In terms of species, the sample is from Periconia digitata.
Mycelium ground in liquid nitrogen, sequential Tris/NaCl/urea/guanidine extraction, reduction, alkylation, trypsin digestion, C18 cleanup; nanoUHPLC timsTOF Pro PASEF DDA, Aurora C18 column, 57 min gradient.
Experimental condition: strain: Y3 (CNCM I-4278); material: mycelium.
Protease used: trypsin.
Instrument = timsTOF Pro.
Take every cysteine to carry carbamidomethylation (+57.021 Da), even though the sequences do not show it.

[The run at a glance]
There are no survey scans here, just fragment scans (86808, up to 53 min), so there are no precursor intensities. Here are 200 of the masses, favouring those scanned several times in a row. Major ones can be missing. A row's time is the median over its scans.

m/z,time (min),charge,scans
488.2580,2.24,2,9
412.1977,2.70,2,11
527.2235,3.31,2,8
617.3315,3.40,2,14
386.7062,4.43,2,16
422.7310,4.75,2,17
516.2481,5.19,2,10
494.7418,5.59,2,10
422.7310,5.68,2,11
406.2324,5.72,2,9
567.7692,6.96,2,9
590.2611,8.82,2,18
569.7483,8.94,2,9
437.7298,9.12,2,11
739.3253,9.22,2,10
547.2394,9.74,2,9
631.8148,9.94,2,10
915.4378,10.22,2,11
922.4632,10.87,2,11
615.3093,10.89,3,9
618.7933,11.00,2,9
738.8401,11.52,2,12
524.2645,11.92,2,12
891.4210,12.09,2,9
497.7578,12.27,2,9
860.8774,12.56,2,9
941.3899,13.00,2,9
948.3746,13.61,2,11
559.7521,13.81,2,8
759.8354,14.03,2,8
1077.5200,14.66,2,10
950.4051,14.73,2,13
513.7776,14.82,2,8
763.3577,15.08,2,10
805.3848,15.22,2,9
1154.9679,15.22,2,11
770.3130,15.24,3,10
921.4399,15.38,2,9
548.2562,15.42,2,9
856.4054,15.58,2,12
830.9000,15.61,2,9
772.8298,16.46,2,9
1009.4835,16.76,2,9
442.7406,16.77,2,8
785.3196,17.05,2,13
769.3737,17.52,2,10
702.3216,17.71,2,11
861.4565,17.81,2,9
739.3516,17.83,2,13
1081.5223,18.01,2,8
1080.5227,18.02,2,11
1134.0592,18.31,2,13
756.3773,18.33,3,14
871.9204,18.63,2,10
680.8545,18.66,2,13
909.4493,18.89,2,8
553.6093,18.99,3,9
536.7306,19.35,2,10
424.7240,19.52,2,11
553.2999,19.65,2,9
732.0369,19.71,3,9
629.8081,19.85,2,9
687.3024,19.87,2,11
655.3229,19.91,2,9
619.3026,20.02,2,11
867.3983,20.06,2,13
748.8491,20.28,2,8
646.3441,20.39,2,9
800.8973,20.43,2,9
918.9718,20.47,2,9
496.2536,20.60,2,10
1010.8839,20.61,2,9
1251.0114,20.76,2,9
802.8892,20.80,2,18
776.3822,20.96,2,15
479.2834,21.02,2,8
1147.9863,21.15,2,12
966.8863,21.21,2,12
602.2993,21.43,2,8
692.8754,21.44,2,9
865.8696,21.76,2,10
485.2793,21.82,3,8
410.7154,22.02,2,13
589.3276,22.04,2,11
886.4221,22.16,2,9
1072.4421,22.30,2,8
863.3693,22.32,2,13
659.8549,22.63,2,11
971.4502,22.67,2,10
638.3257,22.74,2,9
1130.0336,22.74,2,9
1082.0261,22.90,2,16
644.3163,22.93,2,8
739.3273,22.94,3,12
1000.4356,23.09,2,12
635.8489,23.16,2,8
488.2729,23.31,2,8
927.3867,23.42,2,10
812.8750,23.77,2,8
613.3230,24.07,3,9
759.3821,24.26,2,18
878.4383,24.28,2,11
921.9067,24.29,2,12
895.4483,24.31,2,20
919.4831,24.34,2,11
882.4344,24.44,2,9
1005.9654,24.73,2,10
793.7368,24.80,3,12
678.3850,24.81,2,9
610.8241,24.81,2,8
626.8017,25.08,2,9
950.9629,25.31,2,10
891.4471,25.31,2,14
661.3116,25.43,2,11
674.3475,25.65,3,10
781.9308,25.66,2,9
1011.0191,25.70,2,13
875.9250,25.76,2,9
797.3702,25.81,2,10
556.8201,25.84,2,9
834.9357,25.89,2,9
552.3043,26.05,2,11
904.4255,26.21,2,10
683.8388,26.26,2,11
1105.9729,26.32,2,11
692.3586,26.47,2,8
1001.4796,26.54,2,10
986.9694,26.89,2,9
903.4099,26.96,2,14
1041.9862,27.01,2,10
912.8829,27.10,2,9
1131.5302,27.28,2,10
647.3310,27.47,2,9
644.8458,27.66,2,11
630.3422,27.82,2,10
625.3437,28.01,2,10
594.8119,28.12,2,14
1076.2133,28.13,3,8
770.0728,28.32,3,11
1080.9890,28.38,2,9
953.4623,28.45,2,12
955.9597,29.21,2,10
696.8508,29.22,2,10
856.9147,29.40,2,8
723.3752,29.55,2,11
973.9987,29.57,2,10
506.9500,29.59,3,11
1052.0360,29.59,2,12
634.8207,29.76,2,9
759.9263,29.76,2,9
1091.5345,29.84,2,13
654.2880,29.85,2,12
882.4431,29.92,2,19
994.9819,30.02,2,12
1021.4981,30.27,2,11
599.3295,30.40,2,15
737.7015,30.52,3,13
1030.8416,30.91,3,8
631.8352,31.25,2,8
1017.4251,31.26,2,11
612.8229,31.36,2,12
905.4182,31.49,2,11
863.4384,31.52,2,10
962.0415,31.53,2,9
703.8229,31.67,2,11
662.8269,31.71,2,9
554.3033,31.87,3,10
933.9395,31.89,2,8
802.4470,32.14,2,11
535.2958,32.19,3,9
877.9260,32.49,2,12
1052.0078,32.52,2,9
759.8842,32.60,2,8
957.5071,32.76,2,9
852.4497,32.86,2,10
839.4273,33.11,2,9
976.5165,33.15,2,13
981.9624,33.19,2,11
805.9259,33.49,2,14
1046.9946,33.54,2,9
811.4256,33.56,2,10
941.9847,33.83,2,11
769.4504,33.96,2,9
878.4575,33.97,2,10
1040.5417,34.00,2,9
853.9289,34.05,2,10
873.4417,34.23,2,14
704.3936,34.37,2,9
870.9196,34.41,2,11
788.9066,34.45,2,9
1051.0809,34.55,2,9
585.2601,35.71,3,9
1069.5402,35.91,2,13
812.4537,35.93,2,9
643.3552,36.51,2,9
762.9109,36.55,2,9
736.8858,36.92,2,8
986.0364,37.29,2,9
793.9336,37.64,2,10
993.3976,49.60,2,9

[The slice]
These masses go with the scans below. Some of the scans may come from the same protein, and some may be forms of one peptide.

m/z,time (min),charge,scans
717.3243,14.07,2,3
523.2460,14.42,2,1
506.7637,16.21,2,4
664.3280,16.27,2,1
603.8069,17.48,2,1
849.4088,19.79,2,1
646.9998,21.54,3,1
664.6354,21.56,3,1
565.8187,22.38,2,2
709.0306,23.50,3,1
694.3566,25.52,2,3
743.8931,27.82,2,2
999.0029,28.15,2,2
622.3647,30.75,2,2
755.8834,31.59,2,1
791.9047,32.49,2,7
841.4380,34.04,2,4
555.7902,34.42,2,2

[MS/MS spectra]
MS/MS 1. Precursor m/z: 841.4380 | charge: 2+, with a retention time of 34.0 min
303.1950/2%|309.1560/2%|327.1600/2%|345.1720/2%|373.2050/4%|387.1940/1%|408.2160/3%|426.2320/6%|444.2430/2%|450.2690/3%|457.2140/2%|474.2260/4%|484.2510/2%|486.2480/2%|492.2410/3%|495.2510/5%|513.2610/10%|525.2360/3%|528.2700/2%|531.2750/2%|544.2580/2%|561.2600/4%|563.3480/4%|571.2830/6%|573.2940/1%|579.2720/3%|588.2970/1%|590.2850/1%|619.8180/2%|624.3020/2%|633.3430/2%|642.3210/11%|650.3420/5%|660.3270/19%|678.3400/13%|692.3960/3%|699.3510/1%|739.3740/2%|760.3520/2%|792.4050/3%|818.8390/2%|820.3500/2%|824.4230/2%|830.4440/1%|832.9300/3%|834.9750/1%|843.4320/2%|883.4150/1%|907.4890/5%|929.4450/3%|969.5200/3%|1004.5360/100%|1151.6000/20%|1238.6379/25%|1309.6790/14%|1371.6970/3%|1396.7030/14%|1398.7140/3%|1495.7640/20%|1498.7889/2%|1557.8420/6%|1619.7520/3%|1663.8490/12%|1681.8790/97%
Best candidate: VSVSASFPQSEIFGVK
Assignment confidence: 99%
Fragment annotation:
373.2050 b4
426.2320 b5-H2O
444.2430 b5
450.2690 y4
513.2610 b6-H2O
531.2750 b6
563.3480 y5
619.8180 y11++
660.3270 b7-H2O
678.3400 b7
692.3960 y6
739.3740 y14-H2O++
832.9300 precursor-NH3++
907.4890 y8
1004.5360 y9
1151.6000 y10
1238.6379 y11
1309.6790 y12
1396.7030 y13
1495.7640 y14
1681.8790 precursor

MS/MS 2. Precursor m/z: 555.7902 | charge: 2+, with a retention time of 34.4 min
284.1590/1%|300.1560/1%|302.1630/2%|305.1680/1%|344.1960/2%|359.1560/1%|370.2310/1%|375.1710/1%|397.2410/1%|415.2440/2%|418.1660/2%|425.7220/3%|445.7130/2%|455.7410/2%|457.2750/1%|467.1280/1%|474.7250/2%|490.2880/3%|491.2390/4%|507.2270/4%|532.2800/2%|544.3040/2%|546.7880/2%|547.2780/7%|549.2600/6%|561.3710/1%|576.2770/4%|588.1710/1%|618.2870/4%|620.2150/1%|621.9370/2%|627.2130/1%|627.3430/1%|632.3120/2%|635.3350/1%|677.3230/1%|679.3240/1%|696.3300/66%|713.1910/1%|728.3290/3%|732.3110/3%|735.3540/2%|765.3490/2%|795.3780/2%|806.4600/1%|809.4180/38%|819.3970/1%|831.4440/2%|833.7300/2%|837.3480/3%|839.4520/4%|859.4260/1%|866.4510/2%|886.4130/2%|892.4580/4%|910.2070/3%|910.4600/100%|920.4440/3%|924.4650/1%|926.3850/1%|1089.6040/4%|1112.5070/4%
Best candidate: SITLFEWSK
Assignment confidence: 99%
Fragment annotation:
284.1590 b3-H2O
302.1630 b3
397.2410 b4-H2O
415.2440 b4
455.7410 y7++
544.3040 b5-H2O
546.7880 precursor-H2O++
547.2780 precursor-NH3++
549.2600 y4
576.2770 LFEW internal
696.3300 y5
809.4180 y6
859.4260 b7-H2O
892.4580 y7-H2O
910.4600 y7

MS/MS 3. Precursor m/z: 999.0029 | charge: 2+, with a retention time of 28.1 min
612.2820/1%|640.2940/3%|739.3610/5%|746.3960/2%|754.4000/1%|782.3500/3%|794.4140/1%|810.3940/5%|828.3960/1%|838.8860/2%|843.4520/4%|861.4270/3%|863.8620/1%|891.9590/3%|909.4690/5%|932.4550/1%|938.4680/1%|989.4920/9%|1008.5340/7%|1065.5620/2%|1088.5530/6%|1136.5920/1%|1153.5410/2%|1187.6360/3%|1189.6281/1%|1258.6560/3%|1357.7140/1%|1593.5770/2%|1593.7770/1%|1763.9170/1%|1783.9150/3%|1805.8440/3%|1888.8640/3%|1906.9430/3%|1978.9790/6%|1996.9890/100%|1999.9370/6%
Best candidate: VDPAEQVAVVGADGPAVTSSK
Assignment confidence: 99%
Fragment annotation:
640.2940 b6
739.3610 b7
746.3960 y8
810.3940 b8
843.4520 y18++
861.4270 y9
891.9590 y19++
909.4690 b9
932.4550 y10
989.4920 y11
1008.5340 b10
1065.5620 b11
1088.5530 y12
1136.5920 b12
1187.6360 y13
1258.6560 y14
1357.7140 y15

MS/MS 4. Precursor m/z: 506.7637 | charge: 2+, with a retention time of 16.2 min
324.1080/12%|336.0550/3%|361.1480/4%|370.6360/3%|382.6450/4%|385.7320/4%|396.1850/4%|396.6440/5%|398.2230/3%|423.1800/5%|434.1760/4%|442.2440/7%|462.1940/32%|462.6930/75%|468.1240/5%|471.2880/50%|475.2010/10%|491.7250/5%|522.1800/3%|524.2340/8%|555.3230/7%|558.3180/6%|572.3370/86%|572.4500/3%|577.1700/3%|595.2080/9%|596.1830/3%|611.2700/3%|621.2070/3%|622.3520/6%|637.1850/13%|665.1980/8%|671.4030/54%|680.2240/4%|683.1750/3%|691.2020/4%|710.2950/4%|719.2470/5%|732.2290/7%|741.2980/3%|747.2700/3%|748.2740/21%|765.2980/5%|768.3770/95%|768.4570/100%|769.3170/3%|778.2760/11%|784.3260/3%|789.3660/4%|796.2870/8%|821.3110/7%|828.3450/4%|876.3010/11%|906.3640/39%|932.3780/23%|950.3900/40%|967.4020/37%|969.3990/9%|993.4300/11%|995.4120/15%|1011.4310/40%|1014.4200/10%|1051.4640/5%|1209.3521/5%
Best candidate: EDPVTPNLK
Assignment confidence: 99%
Fragment annotation:
423.1800 b4-H2O
442.2440 y8++
471.2880 y4
524.2340 b5-H2O
572.3370 y5
622.3520 PVTPNL internal
671.4030 y6
768.4570 y7

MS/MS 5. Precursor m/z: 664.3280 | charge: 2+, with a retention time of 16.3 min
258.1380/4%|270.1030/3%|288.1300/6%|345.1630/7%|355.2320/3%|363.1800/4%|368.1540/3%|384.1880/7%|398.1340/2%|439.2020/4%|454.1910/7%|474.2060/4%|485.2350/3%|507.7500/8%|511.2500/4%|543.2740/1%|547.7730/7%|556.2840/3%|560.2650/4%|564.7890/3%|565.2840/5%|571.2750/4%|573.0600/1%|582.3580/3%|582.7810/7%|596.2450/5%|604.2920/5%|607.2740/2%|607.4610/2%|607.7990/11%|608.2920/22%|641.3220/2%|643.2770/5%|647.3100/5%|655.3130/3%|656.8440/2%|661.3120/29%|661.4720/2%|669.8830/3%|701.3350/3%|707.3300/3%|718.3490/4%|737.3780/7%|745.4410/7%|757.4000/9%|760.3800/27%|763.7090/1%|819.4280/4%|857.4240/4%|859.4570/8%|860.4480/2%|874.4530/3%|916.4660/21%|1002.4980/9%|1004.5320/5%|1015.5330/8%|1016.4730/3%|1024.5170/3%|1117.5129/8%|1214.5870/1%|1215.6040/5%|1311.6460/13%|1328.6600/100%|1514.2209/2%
Best candidate: IPDNAVAHFESK
Assignment confidence: 90%
Fragment annotation:
511.2500 b5
547.7730 b10++
582.7810 b11-NH3++
607.7990 y11++
647.3100 y5
701.3350 y6-NH3
718.3490 y6
1002.4980 y9
1117.5129 y10
1214.5870 y11

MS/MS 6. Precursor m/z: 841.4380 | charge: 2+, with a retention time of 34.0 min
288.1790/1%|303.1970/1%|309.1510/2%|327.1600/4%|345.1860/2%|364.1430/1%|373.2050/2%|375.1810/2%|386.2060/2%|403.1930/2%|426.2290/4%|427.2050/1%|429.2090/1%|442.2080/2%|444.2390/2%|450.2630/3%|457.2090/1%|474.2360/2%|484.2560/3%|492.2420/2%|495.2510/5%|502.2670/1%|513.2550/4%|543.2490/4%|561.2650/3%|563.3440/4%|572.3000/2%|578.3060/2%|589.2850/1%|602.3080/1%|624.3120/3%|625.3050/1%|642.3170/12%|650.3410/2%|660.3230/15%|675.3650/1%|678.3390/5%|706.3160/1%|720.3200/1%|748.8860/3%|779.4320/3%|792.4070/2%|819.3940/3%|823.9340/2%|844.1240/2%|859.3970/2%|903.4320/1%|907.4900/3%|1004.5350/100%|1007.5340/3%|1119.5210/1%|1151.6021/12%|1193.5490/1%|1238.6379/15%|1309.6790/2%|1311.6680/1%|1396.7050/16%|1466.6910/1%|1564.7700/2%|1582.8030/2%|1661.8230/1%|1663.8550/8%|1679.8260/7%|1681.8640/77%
Same precursor as scan 1 and at about the same time. Shared peaks include that scan's y4, y5, y8, y9, y10, y11, y12 and y13.
Best candidate: VSVSASFPQSEIFGVK
Assignment confidence: 99%
Fragment annotation:
303.1970 y3
373.2050 b4
403.1930 ASFP internal
426.2290 b5-H2O
444.2390 b5
450.2630 y4
513.2550 b6-H2O
563.3440 y5
660.3230 b7-H2O
675.3650 y6-NH3
678.3390 b7
779.4320 y7
907.4900 y8
1004.5350 y9
1119.5210 b11
1151.6021 y10
1238.6379 y11
1309.6790 y12
1396.7050 y13
1564.7700 y15-H2O
1582.8030 y15
1681.8640 precursor

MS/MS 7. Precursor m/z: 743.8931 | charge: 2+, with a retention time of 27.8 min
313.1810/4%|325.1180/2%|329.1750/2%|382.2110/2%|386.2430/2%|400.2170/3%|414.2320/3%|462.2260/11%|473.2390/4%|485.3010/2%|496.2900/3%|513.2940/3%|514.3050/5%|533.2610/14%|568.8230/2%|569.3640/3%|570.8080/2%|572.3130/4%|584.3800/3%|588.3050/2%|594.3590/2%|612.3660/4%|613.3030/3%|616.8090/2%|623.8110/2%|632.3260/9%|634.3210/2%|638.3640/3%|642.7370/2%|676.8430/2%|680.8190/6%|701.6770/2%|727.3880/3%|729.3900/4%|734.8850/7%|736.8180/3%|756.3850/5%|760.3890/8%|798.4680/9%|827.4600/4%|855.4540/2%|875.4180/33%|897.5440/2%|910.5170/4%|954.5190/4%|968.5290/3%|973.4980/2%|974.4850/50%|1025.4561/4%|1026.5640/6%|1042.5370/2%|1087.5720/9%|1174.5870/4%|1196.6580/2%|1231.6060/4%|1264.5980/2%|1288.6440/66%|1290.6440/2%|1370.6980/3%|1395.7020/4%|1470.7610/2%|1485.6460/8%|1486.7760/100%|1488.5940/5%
Best candidate: VVGGSIVDQVAGETR
Assignment confidence: 99%
Fragment annotation:
313.1810 b4
382.2110 b5-H2O
400.2170 b5
462.2260 y4
485.3010 a6
513.2940 b6
533.2610 y5
594.3590 b7-H2O
612.3660 b7
632.3260 y6
727.3880 b8
734.8850 precursor-H2O++
760.3890 y7
827.4600 a9
855.4540 b9
875.4180 y8
954.5190 b10
974.4850 y9
1087.5720 y10
1174.5870 y11
1231.6060 y12
1288.6440 y13
1370.6980 y14-NH3
1486.7760 precursor

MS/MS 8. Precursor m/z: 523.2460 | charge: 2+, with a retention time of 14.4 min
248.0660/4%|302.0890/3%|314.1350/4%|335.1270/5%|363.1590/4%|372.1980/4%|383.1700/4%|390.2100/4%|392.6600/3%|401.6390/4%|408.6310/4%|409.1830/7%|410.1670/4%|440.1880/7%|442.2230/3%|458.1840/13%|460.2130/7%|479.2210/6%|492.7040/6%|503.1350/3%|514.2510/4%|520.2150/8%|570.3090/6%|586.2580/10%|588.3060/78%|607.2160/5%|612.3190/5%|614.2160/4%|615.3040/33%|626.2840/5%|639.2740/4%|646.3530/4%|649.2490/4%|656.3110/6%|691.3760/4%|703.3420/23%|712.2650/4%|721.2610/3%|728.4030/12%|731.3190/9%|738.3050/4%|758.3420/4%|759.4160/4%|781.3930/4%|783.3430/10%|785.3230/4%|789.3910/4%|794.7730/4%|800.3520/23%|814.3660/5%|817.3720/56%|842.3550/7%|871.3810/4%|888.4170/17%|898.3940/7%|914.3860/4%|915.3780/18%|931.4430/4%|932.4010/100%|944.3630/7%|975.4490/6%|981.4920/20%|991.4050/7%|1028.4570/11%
Best candidate: LDNDPTWGK
Assignment confidence: 95%
Fragment annotation:
372.1980 y3-H2O
390.2100 y3
458.1840 b4
514.2510 precursor-H2O++
570.3090 y5-H2O
588.3060 y5
703.3420 y6
800.3520 y7-NH3
814.3660 a7
817.3720 y7
842.3550 b7
914.3860 y8-H2O
915.3780 y8-NH3
932.4010 y8

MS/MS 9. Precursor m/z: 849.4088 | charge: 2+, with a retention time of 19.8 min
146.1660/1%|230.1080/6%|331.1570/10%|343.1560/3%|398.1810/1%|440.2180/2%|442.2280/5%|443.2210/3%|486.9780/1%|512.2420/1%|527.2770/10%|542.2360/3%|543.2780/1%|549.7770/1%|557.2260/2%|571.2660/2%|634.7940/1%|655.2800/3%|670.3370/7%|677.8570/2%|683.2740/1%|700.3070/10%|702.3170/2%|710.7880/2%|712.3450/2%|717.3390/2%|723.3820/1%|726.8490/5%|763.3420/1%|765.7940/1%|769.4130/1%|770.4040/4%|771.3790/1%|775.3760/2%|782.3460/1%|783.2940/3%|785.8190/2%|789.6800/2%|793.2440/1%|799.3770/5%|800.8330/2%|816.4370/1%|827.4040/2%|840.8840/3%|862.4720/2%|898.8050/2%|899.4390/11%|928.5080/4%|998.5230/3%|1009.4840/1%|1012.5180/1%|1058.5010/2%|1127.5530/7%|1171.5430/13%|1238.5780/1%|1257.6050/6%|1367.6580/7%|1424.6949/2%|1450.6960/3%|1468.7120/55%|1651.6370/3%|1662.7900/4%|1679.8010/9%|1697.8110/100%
Best candidate: VENVEEVKEDPVTPN
Assignment confidence: 99%
Fragment annotation:
230.1080 y2
331.1570 y3
343.1560 b3
442.2280 b4
527.2770 y5
571.2660 b5
634.7940 b11++
683.2740 b6-NH3
700.3070 b6
726.8490 y13-NH3++
771.3790 a7
782.3460 b7-NH3
799.3770 b7
840.8840 precursor-NH3++
899.4390 y8
998.5230 y9
1127.5530 y10
1171.5430 b10
1238.5780 y11-H2O
1367.6580 b12
1450.6960 b13-H2O
1468.7120 b13
1697.8110 precursor

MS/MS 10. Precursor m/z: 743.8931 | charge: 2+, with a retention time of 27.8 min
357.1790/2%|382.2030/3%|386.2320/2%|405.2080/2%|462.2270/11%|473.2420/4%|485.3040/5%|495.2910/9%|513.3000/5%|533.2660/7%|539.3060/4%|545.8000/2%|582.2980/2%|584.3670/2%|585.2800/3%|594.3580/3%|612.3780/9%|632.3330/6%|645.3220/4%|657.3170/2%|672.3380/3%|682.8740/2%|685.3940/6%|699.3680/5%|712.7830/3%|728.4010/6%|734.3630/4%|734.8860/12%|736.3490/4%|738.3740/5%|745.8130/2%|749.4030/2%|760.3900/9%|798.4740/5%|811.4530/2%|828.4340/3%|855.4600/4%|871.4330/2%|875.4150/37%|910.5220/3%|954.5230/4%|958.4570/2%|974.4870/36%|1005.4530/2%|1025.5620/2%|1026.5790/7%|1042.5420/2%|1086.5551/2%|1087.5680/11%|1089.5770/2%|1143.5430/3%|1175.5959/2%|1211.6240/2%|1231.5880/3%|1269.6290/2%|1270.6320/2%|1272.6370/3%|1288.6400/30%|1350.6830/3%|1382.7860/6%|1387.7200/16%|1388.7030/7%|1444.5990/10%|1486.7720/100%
Same precursor as scan 7 and at about the same time. Recurring here: scan 7's y4, y5, y6, y7, y8, y9, y10 and y13.
Best candidate: VVGGSIVDQVAGETR
Assignment confidence: 99%
Fragment annotation:
382.2030 b5-H2O
405.2080 y3
462.2270 y4
485.3040 a6
495.2910 b6-H2O
513.3000 b6
533.2660 y5
594.3580 b7-H2O
612.3780 b7
632.3330 y6
734.8860 precursor-H2O++
760.3900 y7
855.4600 b9
875.4150 y8
954.5230 b10
974.4870 y9
1025.5620 b11
1087.5680 y10
1211.6240 b13
1270.6320 y13-H2O
1288.6400 y13
1387.7200 y14
1486.7720 precursor

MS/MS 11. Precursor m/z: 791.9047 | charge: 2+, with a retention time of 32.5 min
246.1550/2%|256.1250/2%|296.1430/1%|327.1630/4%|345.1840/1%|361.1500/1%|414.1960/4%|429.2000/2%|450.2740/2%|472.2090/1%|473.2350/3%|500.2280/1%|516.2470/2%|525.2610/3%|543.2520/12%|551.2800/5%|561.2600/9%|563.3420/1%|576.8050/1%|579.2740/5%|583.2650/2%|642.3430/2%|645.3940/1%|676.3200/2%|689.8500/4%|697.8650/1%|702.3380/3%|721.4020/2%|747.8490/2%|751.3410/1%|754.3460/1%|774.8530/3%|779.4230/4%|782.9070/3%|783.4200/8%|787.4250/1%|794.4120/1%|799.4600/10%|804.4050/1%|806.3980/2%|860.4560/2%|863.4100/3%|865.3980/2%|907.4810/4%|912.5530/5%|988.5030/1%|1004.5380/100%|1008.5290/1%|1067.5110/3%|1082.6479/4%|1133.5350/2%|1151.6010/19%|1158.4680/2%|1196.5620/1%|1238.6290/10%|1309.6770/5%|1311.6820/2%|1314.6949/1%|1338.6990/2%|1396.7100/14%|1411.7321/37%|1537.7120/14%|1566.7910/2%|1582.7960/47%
Against scan 1, this peptide measures about 99.07 Da lighter. The peaks in common include that scan's y4, y5, y8, y9, y10, y11, y12 and y13. Shifted by that mass: that scan's b7 to 579.2740 (b6 here).
Best candidate: SVSASFPQSEIFGVK
Assignment confidence: 99%
Fragment annotation:
256.1250 b3-H2O
327.1630 b4-H2O
414.1960 b5-H2O
450.2740 y4
551.2800 a6
561.2600 b6-H2O
563.3420 y5
579.2740 b6
676.3200 b7
689.8500 y13-H2O++
702.3380 PQSEIF internal
779.4230 y7
782.9070 precursor-H2O++
907.4810 y8
1004.5380 y9
1133.5350 b11
1151.6010 y10
1238.6290 y11
1309.6770 y12
1396.7100 y13
1582.7960 precursor

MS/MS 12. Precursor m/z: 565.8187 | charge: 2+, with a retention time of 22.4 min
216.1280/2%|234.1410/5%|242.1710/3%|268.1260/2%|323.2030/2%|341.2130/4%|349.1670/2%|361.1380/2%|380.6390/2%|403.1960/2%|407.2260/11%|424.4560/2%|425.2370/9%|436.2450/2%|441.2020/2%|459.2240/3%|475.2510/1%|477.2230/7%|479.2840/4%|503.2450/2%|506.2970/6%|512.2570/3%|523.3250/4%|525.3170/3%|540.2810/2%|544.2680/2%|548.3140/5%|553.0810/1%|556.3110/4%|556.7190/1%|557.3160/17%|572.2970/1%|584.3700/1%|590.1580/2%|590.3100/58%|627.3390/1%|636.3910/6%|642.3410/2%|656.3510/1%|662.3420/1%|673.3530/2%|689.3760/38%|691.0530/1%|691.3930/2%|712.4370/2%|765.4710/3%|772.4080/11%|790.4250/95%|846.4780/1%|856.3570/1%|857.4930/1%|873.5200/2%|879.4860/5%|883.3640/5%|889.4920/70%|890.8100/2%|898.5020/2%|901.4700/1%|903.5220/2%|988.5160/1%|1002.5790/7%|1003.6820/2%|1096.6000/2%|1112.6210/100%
Best candidate: QLVTVLQDSK
Assignment confidence: 99%
Fragment annotation:
216.1280 y2-H2O
234.1410 y2
323.2030 b3-H2O
341.2130 b3
349.1670 y3
425.2370 b4-NH3
436.2450 y8-H2O++
459.2240 y4-H2O
477.2230 y4
523.3250 b5-H2O
557.3160 precursor-NH3++
572.2970 y5-H2O
590.3100 y5
636.3910 b6-H2O
689.3760 y6
772.4080 y7-H2O
790.4250 y7
879.4860 b8-H2O
889.4920 y8
1002.5790 y9

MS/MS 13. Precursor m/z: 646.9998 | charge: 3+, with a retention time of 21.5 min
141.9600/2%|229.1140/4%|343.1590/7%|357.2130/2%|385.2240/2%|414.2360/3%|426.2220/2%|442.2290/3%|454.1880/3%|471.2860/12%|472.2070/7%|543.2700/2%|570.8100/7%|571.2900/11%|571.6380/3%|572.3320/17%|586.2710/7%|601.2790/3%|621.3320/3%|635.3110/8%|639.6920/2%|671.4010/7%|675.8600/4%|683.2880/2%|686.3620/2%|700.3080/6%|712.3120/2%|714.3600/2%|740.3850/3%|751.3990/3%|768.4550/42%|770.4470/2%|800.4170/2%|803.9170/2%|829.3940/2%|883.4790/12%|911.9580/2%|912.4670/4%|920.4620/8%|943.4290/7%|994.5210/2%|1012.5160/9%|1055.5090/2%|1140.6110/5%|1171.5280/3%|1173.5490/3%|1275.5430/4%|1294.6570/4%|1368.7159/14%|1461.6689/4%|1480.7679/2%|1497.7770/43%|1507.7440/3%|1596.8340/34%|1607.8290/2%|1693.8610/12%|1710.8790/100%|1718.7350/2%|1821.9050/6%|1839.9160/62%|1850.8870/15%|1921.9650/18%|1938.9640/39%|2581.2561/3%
Relative to scan 9, this peptide measures about 241.17 Da heavier. Recurring here: that scan's b3, b4, b6 and b10. Moved by the same mass: scan 9's y2 to 471.2860 (y4 here), y3 to 572.3320 (y5 here), y5 to 768.4550 (y7 here), y8 to 1140.6110 (y10 here), y10 to 1368.7159 (y12 here).
Best candidate: VENVEEVKEDPVTPNLK
Assignment confidence: 99%
Fragment annotation:
229.1140 b2
343.1590 b3
357.2130 y3-NH3
442.2290 b4
471.2860 y4
570.8100 y10++
572.3320 y5
586.2710 b10++
671.4010 y6
675.8600 y12-H2O++
683.2880 b6-NH3
700.3080 b6
740.3850 y13-H2O++
768.4550 y7
883.4790 y8
911.9580 y16-NH3++
912.4670 y16-NH3++ M+1
920.4620 y16++
994.5210 y9-H2O
1012.5160 y9
1140.6110 y10
1171.5280 b10
1368.7159 y12
1497.7770 y13
1596.8340 y14
1693.8610 y15-NH3
1710.8790 y15
1821.9050 y16-H2O
1839.9160 y16

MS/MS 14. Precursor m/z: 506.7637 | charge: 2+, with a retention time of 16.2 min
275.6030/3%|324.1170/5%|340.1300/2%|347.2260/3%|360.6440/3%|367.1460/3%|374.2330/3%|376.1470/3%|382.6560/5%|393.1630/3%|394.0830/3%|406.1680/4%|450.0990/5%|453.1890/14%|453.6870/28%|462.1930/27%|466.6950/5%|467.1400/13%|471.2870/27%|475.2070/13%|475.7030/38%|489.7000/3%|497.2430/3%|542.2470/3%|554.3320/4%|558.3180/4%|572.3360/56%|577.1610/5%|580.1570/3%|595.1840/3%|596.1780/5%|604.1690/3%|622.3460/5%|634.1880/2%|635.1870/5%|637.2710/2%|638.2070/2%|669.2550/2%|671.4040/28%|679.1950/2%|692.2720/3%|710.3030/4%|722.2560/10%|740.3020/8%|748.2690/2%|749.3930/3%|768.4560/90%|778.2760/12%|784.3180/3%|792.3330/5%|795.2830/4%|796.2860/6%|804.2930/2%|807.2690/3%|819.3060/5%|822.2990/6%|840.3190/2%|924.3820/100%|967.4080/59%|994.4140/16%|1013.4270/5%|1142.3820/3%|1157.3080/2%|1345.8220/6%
The same precursor as scan 4 and at about the same time. Recurring here: that scan's y4, y5, y6 and y7.
Best candidate: EDPVTPNLK
Assignment confidence: 99%
Fragment annotation:
324.1170 b3-H2O
374.2330 y3
471.2870 y4
542.2470 b5
554.3320 y5-H2O
572.3360 y5
671.4040 y6
768.4560 y7

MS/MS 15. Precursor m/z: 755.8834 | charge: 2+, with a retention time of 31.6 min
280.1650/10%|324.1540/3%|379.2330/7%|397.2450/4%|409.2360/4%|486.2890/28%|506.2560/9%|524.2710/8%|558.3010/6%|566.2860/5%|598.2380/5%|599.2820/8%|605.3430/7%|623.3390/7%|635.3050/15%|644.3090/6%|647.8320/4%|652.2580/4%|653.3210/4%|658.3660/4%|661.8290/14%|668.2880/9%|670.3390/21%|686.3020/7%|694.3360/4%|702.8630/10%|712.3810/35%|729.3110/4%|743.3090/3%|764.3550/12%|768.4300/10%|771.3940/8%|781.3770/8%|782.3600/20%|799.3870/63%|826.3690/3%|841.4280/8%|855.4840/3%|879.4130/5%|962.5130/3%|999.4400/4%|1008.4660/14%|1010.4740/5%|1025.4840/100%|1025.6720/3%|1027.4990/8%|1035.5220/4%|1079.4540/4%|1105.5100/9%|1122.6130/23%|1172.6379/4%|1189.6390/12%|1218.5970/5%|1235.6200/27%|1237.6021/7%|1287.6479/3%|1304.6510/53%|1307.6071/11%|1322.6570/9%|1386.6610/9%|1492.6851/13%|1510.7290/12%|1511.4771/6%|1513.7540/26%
Best candidate: LSINNQEPEPISVA
Assignment confidence: 90%
Fragment annotation:
324.1540 PEP internal
397.2450 PISV internal
486.2890 y5
524.2710 b5-H2O
623.3390 PEPISV internal
653.3210 b6-NH3
670.3390 b6
712.3810 y7
771.3940 a7
781.3770 b7-H2O
782.3600 b7-NH3
799.3870 b7
841.4280 y8
879.4130 b8-NH3
1008.4660 b9-NH3
1025.4840 b9
1105.5100 b10-NH3
1218.5970 b11-NH3
1235.6200 b11
1304.6510 b12-H2O
1322.6570 b12

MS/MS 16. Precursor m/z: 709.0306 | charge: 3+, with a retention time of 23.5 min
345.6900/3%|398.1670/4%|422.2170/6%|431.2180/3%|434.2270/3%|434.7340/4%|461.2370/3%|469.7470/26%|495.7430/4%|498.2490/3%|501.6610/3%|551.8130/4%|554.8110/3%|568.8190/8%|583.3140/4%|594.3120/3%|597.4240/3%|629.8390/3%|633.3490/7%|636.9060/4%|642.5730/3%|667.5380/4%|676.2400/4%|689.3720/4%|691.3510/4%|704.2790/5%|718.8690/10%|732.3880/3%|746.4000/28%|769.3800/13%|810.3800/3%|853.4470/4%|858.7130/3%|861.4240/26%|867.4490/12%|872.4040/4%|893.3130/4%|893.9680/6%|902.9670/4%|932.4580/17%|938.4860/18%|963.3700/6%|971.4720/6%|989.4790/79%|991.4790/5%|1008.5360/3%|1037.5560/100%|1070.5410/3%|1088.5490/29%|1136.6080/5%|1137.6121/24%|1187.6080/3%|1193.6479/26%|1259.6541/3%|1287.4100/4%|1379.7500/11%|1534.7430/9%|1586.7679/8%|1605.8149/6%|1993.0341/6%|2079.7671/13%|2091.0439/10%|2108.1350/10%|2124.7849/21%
Compared with scan 3, the neutral mass is about 128.08 Da heavier. The peaks in common include scan 3's y8, y9, y10, y11 and y12. Shifted by that mass: scan 3's b7 to 867.4490 (b8 here), b8 to 938.4860 (b9 here), b9 to 1037.5560 (b10 here), b10 to 1136.6080 (b11 here), b11 to 1193.6479 (b12 here).
Best candidate: KVDPAEQVAVVGADGPAVTSSK
Assignment confidence: 90%
Fragment annotation:
422.2170 y4
431.2180 y9++
434.2270 b8++
461.2370 b9-NH3++
469.7470 b9++
568.8190 b11++
594.3120 y13++
629.8390 y14++
689.3720 y7
718.8690 b15++
746.4000 y8
861.4240 y9
867.4490 b8
893.9680 b19-H2O++
902.9670 b19++
932.4580 y10
938.4860 b9
971.4720 y11-H2O
989.4790 y11
1037.5560 b10
1070.5410 y12-H2O
1088.5490 y12
1136.6080 b11
1187.6080 y13
1193.6479 b12

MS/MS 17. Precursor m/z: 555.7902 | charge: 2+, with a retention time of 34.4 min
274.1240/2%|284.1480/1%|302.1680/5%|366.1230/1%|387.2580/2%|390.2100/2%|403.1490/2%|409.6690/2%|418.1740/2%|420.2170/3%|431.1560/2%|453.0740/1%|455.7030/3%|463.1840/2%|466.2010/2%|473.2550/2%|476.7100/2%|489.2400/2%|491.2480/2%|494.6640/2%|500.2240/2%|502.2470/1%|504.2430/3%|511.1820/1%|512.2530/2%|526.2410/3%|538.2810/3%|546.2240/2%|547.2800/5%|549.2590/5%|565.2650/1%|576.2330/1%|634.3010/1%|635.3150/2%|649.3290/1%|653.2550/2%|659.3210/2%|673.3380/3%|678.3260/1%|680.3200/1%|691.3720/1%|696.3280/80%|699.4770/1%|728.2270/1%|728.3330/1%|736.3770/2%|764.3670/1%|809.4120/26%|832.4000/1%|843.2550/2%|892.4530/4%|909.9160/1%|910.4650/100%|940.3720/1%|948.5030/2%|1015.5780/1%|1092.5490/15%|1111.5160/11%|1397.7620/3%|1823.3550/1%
The same precursor as scan 2 and at about the same time. Shared peaks include that scan's b3, y4, y5, y6 and y7.
Best candidate: SITLFEWSK
Assignment confidence: 99%
Fragment annotation:
302.1680 b3
420.2170 y3
491.2480 TLFE internal
547.2800 precursor-NH3++
549.2590 y4
673.3380 b6-H2O
678.3260 y5-H2O
691.3720 b6
696.3280 y5
809.4120 y6
892.4530 y7-H2O
910.4650 y7

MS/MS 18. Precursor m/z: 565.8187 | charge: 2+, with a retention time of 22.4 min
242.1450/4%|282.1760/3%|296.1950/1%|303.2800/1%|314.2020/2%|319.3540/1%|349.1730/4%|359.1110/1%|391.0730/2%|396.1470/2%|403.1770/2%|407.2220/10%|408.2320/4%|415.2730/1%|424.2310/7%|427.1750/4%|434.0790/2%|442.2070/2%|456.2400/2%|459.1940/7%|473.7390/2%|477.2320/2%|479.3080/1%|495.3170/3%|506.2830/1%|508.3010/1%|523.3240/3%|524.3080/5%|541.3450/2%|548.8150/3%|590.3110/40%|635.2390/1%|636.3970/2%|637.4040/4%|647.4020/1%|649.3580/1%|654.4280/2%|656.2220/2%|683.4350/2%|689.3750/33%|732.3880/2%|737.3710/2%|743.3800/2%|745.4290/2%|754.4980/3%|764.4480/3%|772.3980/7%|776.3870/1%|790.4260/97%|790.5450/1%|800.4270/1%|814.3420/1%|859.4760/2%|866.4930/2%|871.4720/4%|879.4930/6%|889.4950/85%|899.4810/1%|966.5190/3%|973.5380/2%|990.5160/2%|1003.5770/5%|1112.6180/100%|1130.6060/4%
Same precursor as scan 12 and at about the same time. Shared peaks include scan 12's y3, y4, y5, y6, y7 and y8.
Best candidate: QLVTVLQDSK
Assignment confidence: 99%
Fragment annotation:
349.1730 y3
477.2320 y4
523.3240 b5-H2O
524.3080 b5-NH3
541.3450 b5
590.3110 y5
636.3970 b6-H2O
637.4040 b6-NH3
654.4280 b6
689.3750 y6
790.4260 y7
871.4720 y8-H2O
879.4930 b8-H2O
889.4950 y8
966.5190 b9-H2O

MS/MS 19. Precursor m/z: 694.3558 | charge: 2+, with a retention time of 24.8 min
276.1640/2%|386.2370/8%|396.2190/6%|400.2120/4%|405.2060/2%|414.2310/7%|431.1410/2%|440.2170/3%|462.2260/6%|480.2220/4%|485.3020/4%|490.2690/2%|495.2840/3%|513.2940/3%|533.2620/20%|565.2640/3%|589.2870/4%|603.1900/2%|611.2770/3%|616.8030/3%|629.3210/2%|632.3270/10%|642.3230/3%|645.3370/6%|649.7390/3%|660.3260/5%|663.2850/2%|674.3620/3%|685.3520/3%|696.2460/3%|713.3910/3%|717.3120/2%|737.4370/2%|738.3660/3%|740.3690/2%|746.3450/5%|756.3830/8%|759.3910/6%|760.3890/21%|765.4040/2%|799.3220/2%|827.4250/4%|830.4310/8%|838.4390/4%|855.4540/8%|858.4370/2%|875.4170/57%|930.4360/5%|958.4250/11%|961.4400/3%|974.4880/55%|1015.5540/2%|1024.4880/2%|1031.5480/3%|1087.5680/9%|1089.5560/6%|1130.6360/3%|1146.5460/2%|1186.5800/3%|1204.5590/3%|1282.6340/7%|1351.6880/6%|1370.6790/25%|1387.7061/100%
Against scan 7, the neutral mass is about 99.07 Da lighter. Recurring here: scan 7's y4, y5, y6, y7, y8, y9 and y10. Moved by the same mass: scan 7's b7 to 513.2940 (b6 here), b9 to 756.3830 (b8 here), b10 to 855.4540 (b9 here).
Best candidate: VGGSIVDQVAGETR
Assignment confidence: 99%
Fragment annotation:
276.1640 y2
386.2370 a5
396.2190 b5-H2O
405.2060 y3
414.2310 b5
462.2260 y4
485.3020 a6
495.2840 b6-H2O
513.2940 b6
533.2620 y5
632.3270 y6
685.3520 precursor-H2O++
738.3660 b8-H2O
756.3830 b8
760.3890 y7
855.4540 b9
875.4170 y8
974.4880 y9
1087.5680 y10
1387.7061 precursor

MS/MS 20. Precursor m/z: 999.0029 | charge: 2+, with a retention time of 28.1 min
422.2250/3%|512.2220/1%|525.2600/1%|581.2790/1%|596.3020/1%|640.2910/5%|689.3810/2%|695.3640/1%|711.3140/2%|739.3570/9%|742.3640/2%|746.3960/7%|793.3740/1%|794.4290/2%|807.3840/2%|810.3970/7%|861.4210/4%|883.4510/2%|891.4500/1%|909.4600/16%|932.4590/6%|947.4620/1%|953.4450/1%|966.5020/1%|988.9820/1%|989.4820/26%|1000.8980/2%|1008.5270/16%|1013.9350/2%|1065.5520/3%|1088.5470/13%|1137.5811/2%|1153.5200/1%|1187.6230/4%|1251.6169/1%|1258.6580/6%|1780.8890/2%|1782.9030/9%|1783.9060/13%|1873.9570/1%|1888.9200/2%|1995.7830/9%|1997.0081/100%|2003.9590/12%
The same precursor as scan 3 and at about the same time. The peaks in common include that scan's b11, y8, y9, y10, y11, y12, y13 and y14.
Best candidate: VDPAEQVAVVGADGPAVTSSK
Assignment confidence: 99%
Fragment annotation:
422.2250 y4
512.2220 b5
525.2600 PAEQV internal
596.3020 PAEQVA internal
640.2910 b6
689.3810 y7
739.3570 b7
746.3960 y8
793.3740 b8-NH3
810.3970 b8
861.4210 y9
883.4510 y19-NH3++
891.4500 b9-H2O
909.4600 b9
932.4590 y10
989.4820 y11
1008.5270 b10
1065.5520 b11
1088.5470 y12
1187.6230 y13
1251.6169 b13
1258.6580 y14
1782.9030 y19
1783.9060 y19 M+1
1997.0081 precursor

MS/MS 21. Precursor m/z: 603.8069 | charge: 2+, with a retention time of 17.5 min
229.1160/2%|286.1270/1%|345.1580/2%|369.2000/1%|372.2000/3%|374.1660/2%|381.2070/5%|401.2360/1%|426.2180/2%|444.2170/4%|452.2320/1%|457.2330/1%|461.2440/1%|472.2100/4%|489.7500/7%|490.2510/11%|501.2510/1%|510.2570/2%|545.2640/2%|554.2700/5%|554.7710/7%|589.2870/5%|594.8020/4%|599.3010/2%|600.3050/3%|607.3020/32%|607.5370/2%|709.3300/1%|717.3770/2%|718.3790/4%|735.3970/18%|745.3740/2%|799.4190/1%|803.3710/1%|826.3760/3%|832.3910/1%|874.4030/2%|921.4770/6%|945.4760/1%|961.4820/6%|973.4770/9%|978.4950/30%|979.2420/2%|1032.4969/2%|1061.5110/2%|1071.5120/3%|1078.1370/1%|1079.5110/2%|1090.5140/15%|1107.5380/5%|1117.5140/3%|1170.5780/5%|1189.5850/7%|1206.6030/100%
Best candidate: VEGWKPEFSK
Assignment confidence: 99%
Fragment annotation:
229.1160 b2
372.2000 GWK internal
374.1660 PEF internal
381.2070 y3
444.2170 a4
452.2320 y7-H2O++
461.2440 y7++
472.2100 b4
489.7500 y8++
510.2570 y4
545.2640 y9-H2O++
554.2700 y9++
589.2870 y5-H2O
594.8020 precursor-H2O++
600.3050 b5
607.3020 y5
717.3770 y6-H2O
718.3790 y6-NH3
735.3970 y6
921.4770 y7
945.4760 a8
961.4820 y8-NH3
973.4770 b8
978.4950 y8
1090.5140 y9-NH3
1107.5380 y9
1206.6030 precursor

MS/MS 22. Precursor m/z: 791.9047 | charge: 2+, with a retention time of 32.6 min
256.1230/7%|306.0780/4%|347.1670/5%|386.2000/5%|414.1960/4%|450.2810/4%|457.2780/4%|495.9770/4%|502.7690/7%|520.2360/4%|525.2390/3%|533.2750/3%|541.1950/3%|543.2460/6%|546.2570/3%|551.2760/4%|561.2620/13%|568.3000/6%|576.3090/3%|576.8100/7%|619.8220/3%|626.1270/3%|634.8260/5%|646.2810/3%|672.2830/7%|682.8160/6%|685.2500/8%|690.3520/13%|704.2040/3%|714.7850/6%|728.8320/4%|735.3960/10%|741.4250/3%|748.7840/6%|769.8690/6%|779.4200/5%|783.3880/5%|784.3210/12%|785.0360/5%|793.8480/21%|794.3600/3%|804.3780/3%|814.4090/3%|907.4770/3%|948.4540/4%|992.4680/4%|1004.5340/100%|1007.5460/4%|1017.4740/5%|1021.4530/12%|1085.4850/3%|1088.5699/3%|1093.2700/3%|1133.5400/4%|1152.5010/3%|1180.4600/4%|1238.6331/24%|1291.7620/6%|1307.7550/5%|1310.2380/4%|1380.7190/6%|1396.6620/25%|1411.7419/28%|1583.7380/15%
Same precursor as scan 11 and at about the same time. The peaks in common include scan 11's b11, y7, y8, y9 and y11.
Best candidate: SVSASFPQSEIFGVK
Assignment confidence: 90%
Fragment annotation:
256.1230 b3-H2O
414.1960 b5-H2O
502.7690 y9++
561.2620 b6-H2O
576.3090 y10++
619.8220 y11++
690.3520 y13-NH3++
779.4200 y7
783.3880 precursor-NH3++
804.3780 b8
907.4770 y8
1004.5340 y9
1133.5400 b11
1238.6331 y11

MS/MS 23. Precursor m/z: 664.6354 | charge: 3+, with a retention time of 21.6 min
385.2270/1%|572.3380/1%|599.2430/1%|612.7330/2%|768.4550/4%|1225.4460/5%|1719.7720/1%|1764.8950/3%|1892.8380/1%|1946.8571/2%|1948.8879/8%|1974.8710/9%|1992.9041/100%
Best candidate: VENVEEVKEDPVTPNLK with an iron(III) ion in place of three protons (+52.911 Da) (unlocalised)
Assignment confidence: 40%
Could also be: other 60%
Fragment annotation:
572.3380 y5
612.7330 b10++
768.4550 y7
1892.8380 y16

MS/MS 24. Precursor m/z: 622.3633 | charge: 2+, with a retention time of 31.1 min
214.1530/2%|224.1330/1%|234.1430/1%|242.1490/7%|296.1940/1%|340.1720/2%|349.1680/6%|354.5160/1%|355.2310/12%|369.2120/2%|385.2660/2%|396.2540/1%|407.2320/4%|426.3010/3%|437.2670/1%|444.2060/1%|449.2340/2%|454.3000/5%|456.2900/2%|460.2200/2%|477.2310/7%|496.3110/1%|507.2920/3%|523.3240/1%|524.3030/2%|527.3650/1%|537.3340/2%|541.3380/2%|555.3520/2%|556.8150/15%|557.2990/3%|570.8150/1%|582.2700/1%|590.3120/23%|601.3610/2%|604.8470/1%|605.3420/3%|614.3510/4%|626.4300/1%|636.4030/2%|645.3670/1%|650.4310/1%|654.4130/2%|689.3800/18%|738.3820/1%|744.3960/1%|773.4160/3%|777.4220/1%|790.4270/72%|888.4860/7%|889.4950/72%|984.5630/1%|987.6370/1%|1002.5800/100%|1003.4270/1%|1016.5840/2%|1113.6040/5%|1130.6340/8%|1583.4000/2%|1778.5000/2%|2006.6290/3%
Against scan 12, this peptide measures about 113.09 Da heavier. Shared peaks include scan 12's y2, y3, y4, y5, y6, y7, y8 and y9. Moved by the same mass: scan 12's b3 to 454.3000 (b4 here).
Best candidate: LQLVTVLQDSK
Assignment confidence: 99%
Fragment annotation:
214.1530 a2
234.1430 y2
242.1490 b2
349.1680 y3
355.2310 b3
444.2060 LQDS internal
454.3000 b4
477.2310 y4
537.3340 b5-H2O
555.3520 b5
556.8150 y10-H2O++
590.3120 y5
636.4030 b6-H2O
654.4130 b6
689.3800 y6
790.4270 y7
889.4950 y8
984.5630 y9-H2O
1002.5800 y9
1113.6040 y10-NH3
1130.6340 y10

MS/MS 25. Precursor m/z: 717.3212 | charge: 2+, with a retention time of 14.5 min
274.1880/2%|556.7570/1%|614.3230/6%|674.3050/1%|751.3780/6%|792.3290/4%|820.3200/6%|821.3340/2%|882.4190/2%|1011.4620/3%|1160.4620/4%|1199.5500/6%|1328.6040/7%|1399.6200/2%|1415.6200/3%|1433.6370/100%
Best candidate: SFSTEMHPQDVR
Assignment confidence: 99%
Fragment annotation:
274.1880 y2
556.7570 y9++
614.3230 y5
751.3780 y6
792.3290 a7
820.3200 b7
882.4190 y7
1011.4620 y8
1160.4620 b10
1199.5500 y10
1328.6040 y11-H2O
1433.6370 precursor

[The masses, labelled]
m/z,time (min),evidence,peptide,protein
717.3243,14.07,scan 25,SFSTEMHPQDVR,Translocon-associated protein subunit alpha (A0A9W4UTW7)
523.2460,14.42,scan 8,LDNDPTWGK,Carbohydrate-binding module family 50 protein (A0A9W4UX01)
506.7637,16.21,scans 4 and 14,EDPVTPNLK,Translocon-associated protein subunit alpha (A0A9W4UTW7)
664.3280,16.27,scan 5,IPDNAVAHFESK,Carbohydrate-binding module family 50 protein (A0A9W4UX01)
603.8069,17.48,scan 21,VEGWKPEFSK,Carbohydrate-binding module family 50 protein (A0A9W4UX01)
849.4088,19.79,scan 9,VENVEEVKEDPVTPN,Translocon-associated protein subunit alpha (A0A9W4UTW7)
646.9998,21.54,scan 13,VENVEEVKEDPVTPNLK,Translocon-associated protein subunit alpha (A0A9W4UTW7)
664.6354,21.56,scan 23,VENVEEVKEDPVTPNLK + an iron(III) ion in place of three protons (+52.911 Da) (site open) (only a guess),"Translocon-associated protein subunit alpha (A0A9W4UTW7), if the peptide is right"
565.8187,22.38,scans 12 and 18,QLVTVLQDSK,Translocon-associated protein subunit alpha (A0A9W4UTW7)
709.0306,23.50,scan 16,KVDPAEQVAVVGADGPAVTSSK,Translocon-associated protein subunit alpha (A0A9W4UTW7)
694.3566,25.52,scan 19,VGGSIVDQVAGETR,Translocon-associated protein subunit alpha (A0A9W4UTW7)
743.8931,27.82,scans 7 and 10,VVGGSIVDQVAGETR,Translocon-associated protein subunit alpha (A0A9W4UTW7)
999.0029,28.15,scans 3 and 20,VDPAEQVAVVGADGPAVTSSK,Translocon-associated protein subunit alpha (A0A9W4UTW7)
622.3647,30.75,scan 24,LQLVTVLQDSK,Translocon-associated protein subunit alpha (A0A9W4UTW7)
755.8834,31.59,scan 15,LSINNQEPEPISVA,Translocon-associated protein subunit alpha (A0A9W4UTW7)
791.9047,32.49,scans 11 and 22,SVSASFPQSEIFGVK,Translocon-associated protein subunit alpha (A0A9W4UTW7)
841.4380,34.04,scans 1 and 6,VSVSASFPQSEIFGVK,Translocon-associated protein subunit alpha (A0A9W4UTW7)
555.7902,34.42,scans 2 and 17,SITLFEWSK,Carbohydrate-binding module family 50 protein (A0A9W4UX01)

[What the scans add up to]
- Scans 1, 3, 4, 6, 7, 9, 10, 11, 12, 13, 14, 15, 16, 18, 19, 20, 22, 24 and 25: 13 peptides of Translocon-associated protein subunit alpha (PDIGIT_LOCUS14072, A0A9W4UTW7). These scans cover residues 71-103, 114-142, 167-189 and 265-286 of its 317 residues. Scan 23 may belong here too.
- Scans 2, 5, 8, 17 and 21: 4 peptides of Carbohydrate-binding module family 50 protein (PDIGIT_LOCUS15108, A0A9W4UX01). These scans cover residues 245-253, 372-383, 390-399 and 484-492 of its 785 residues.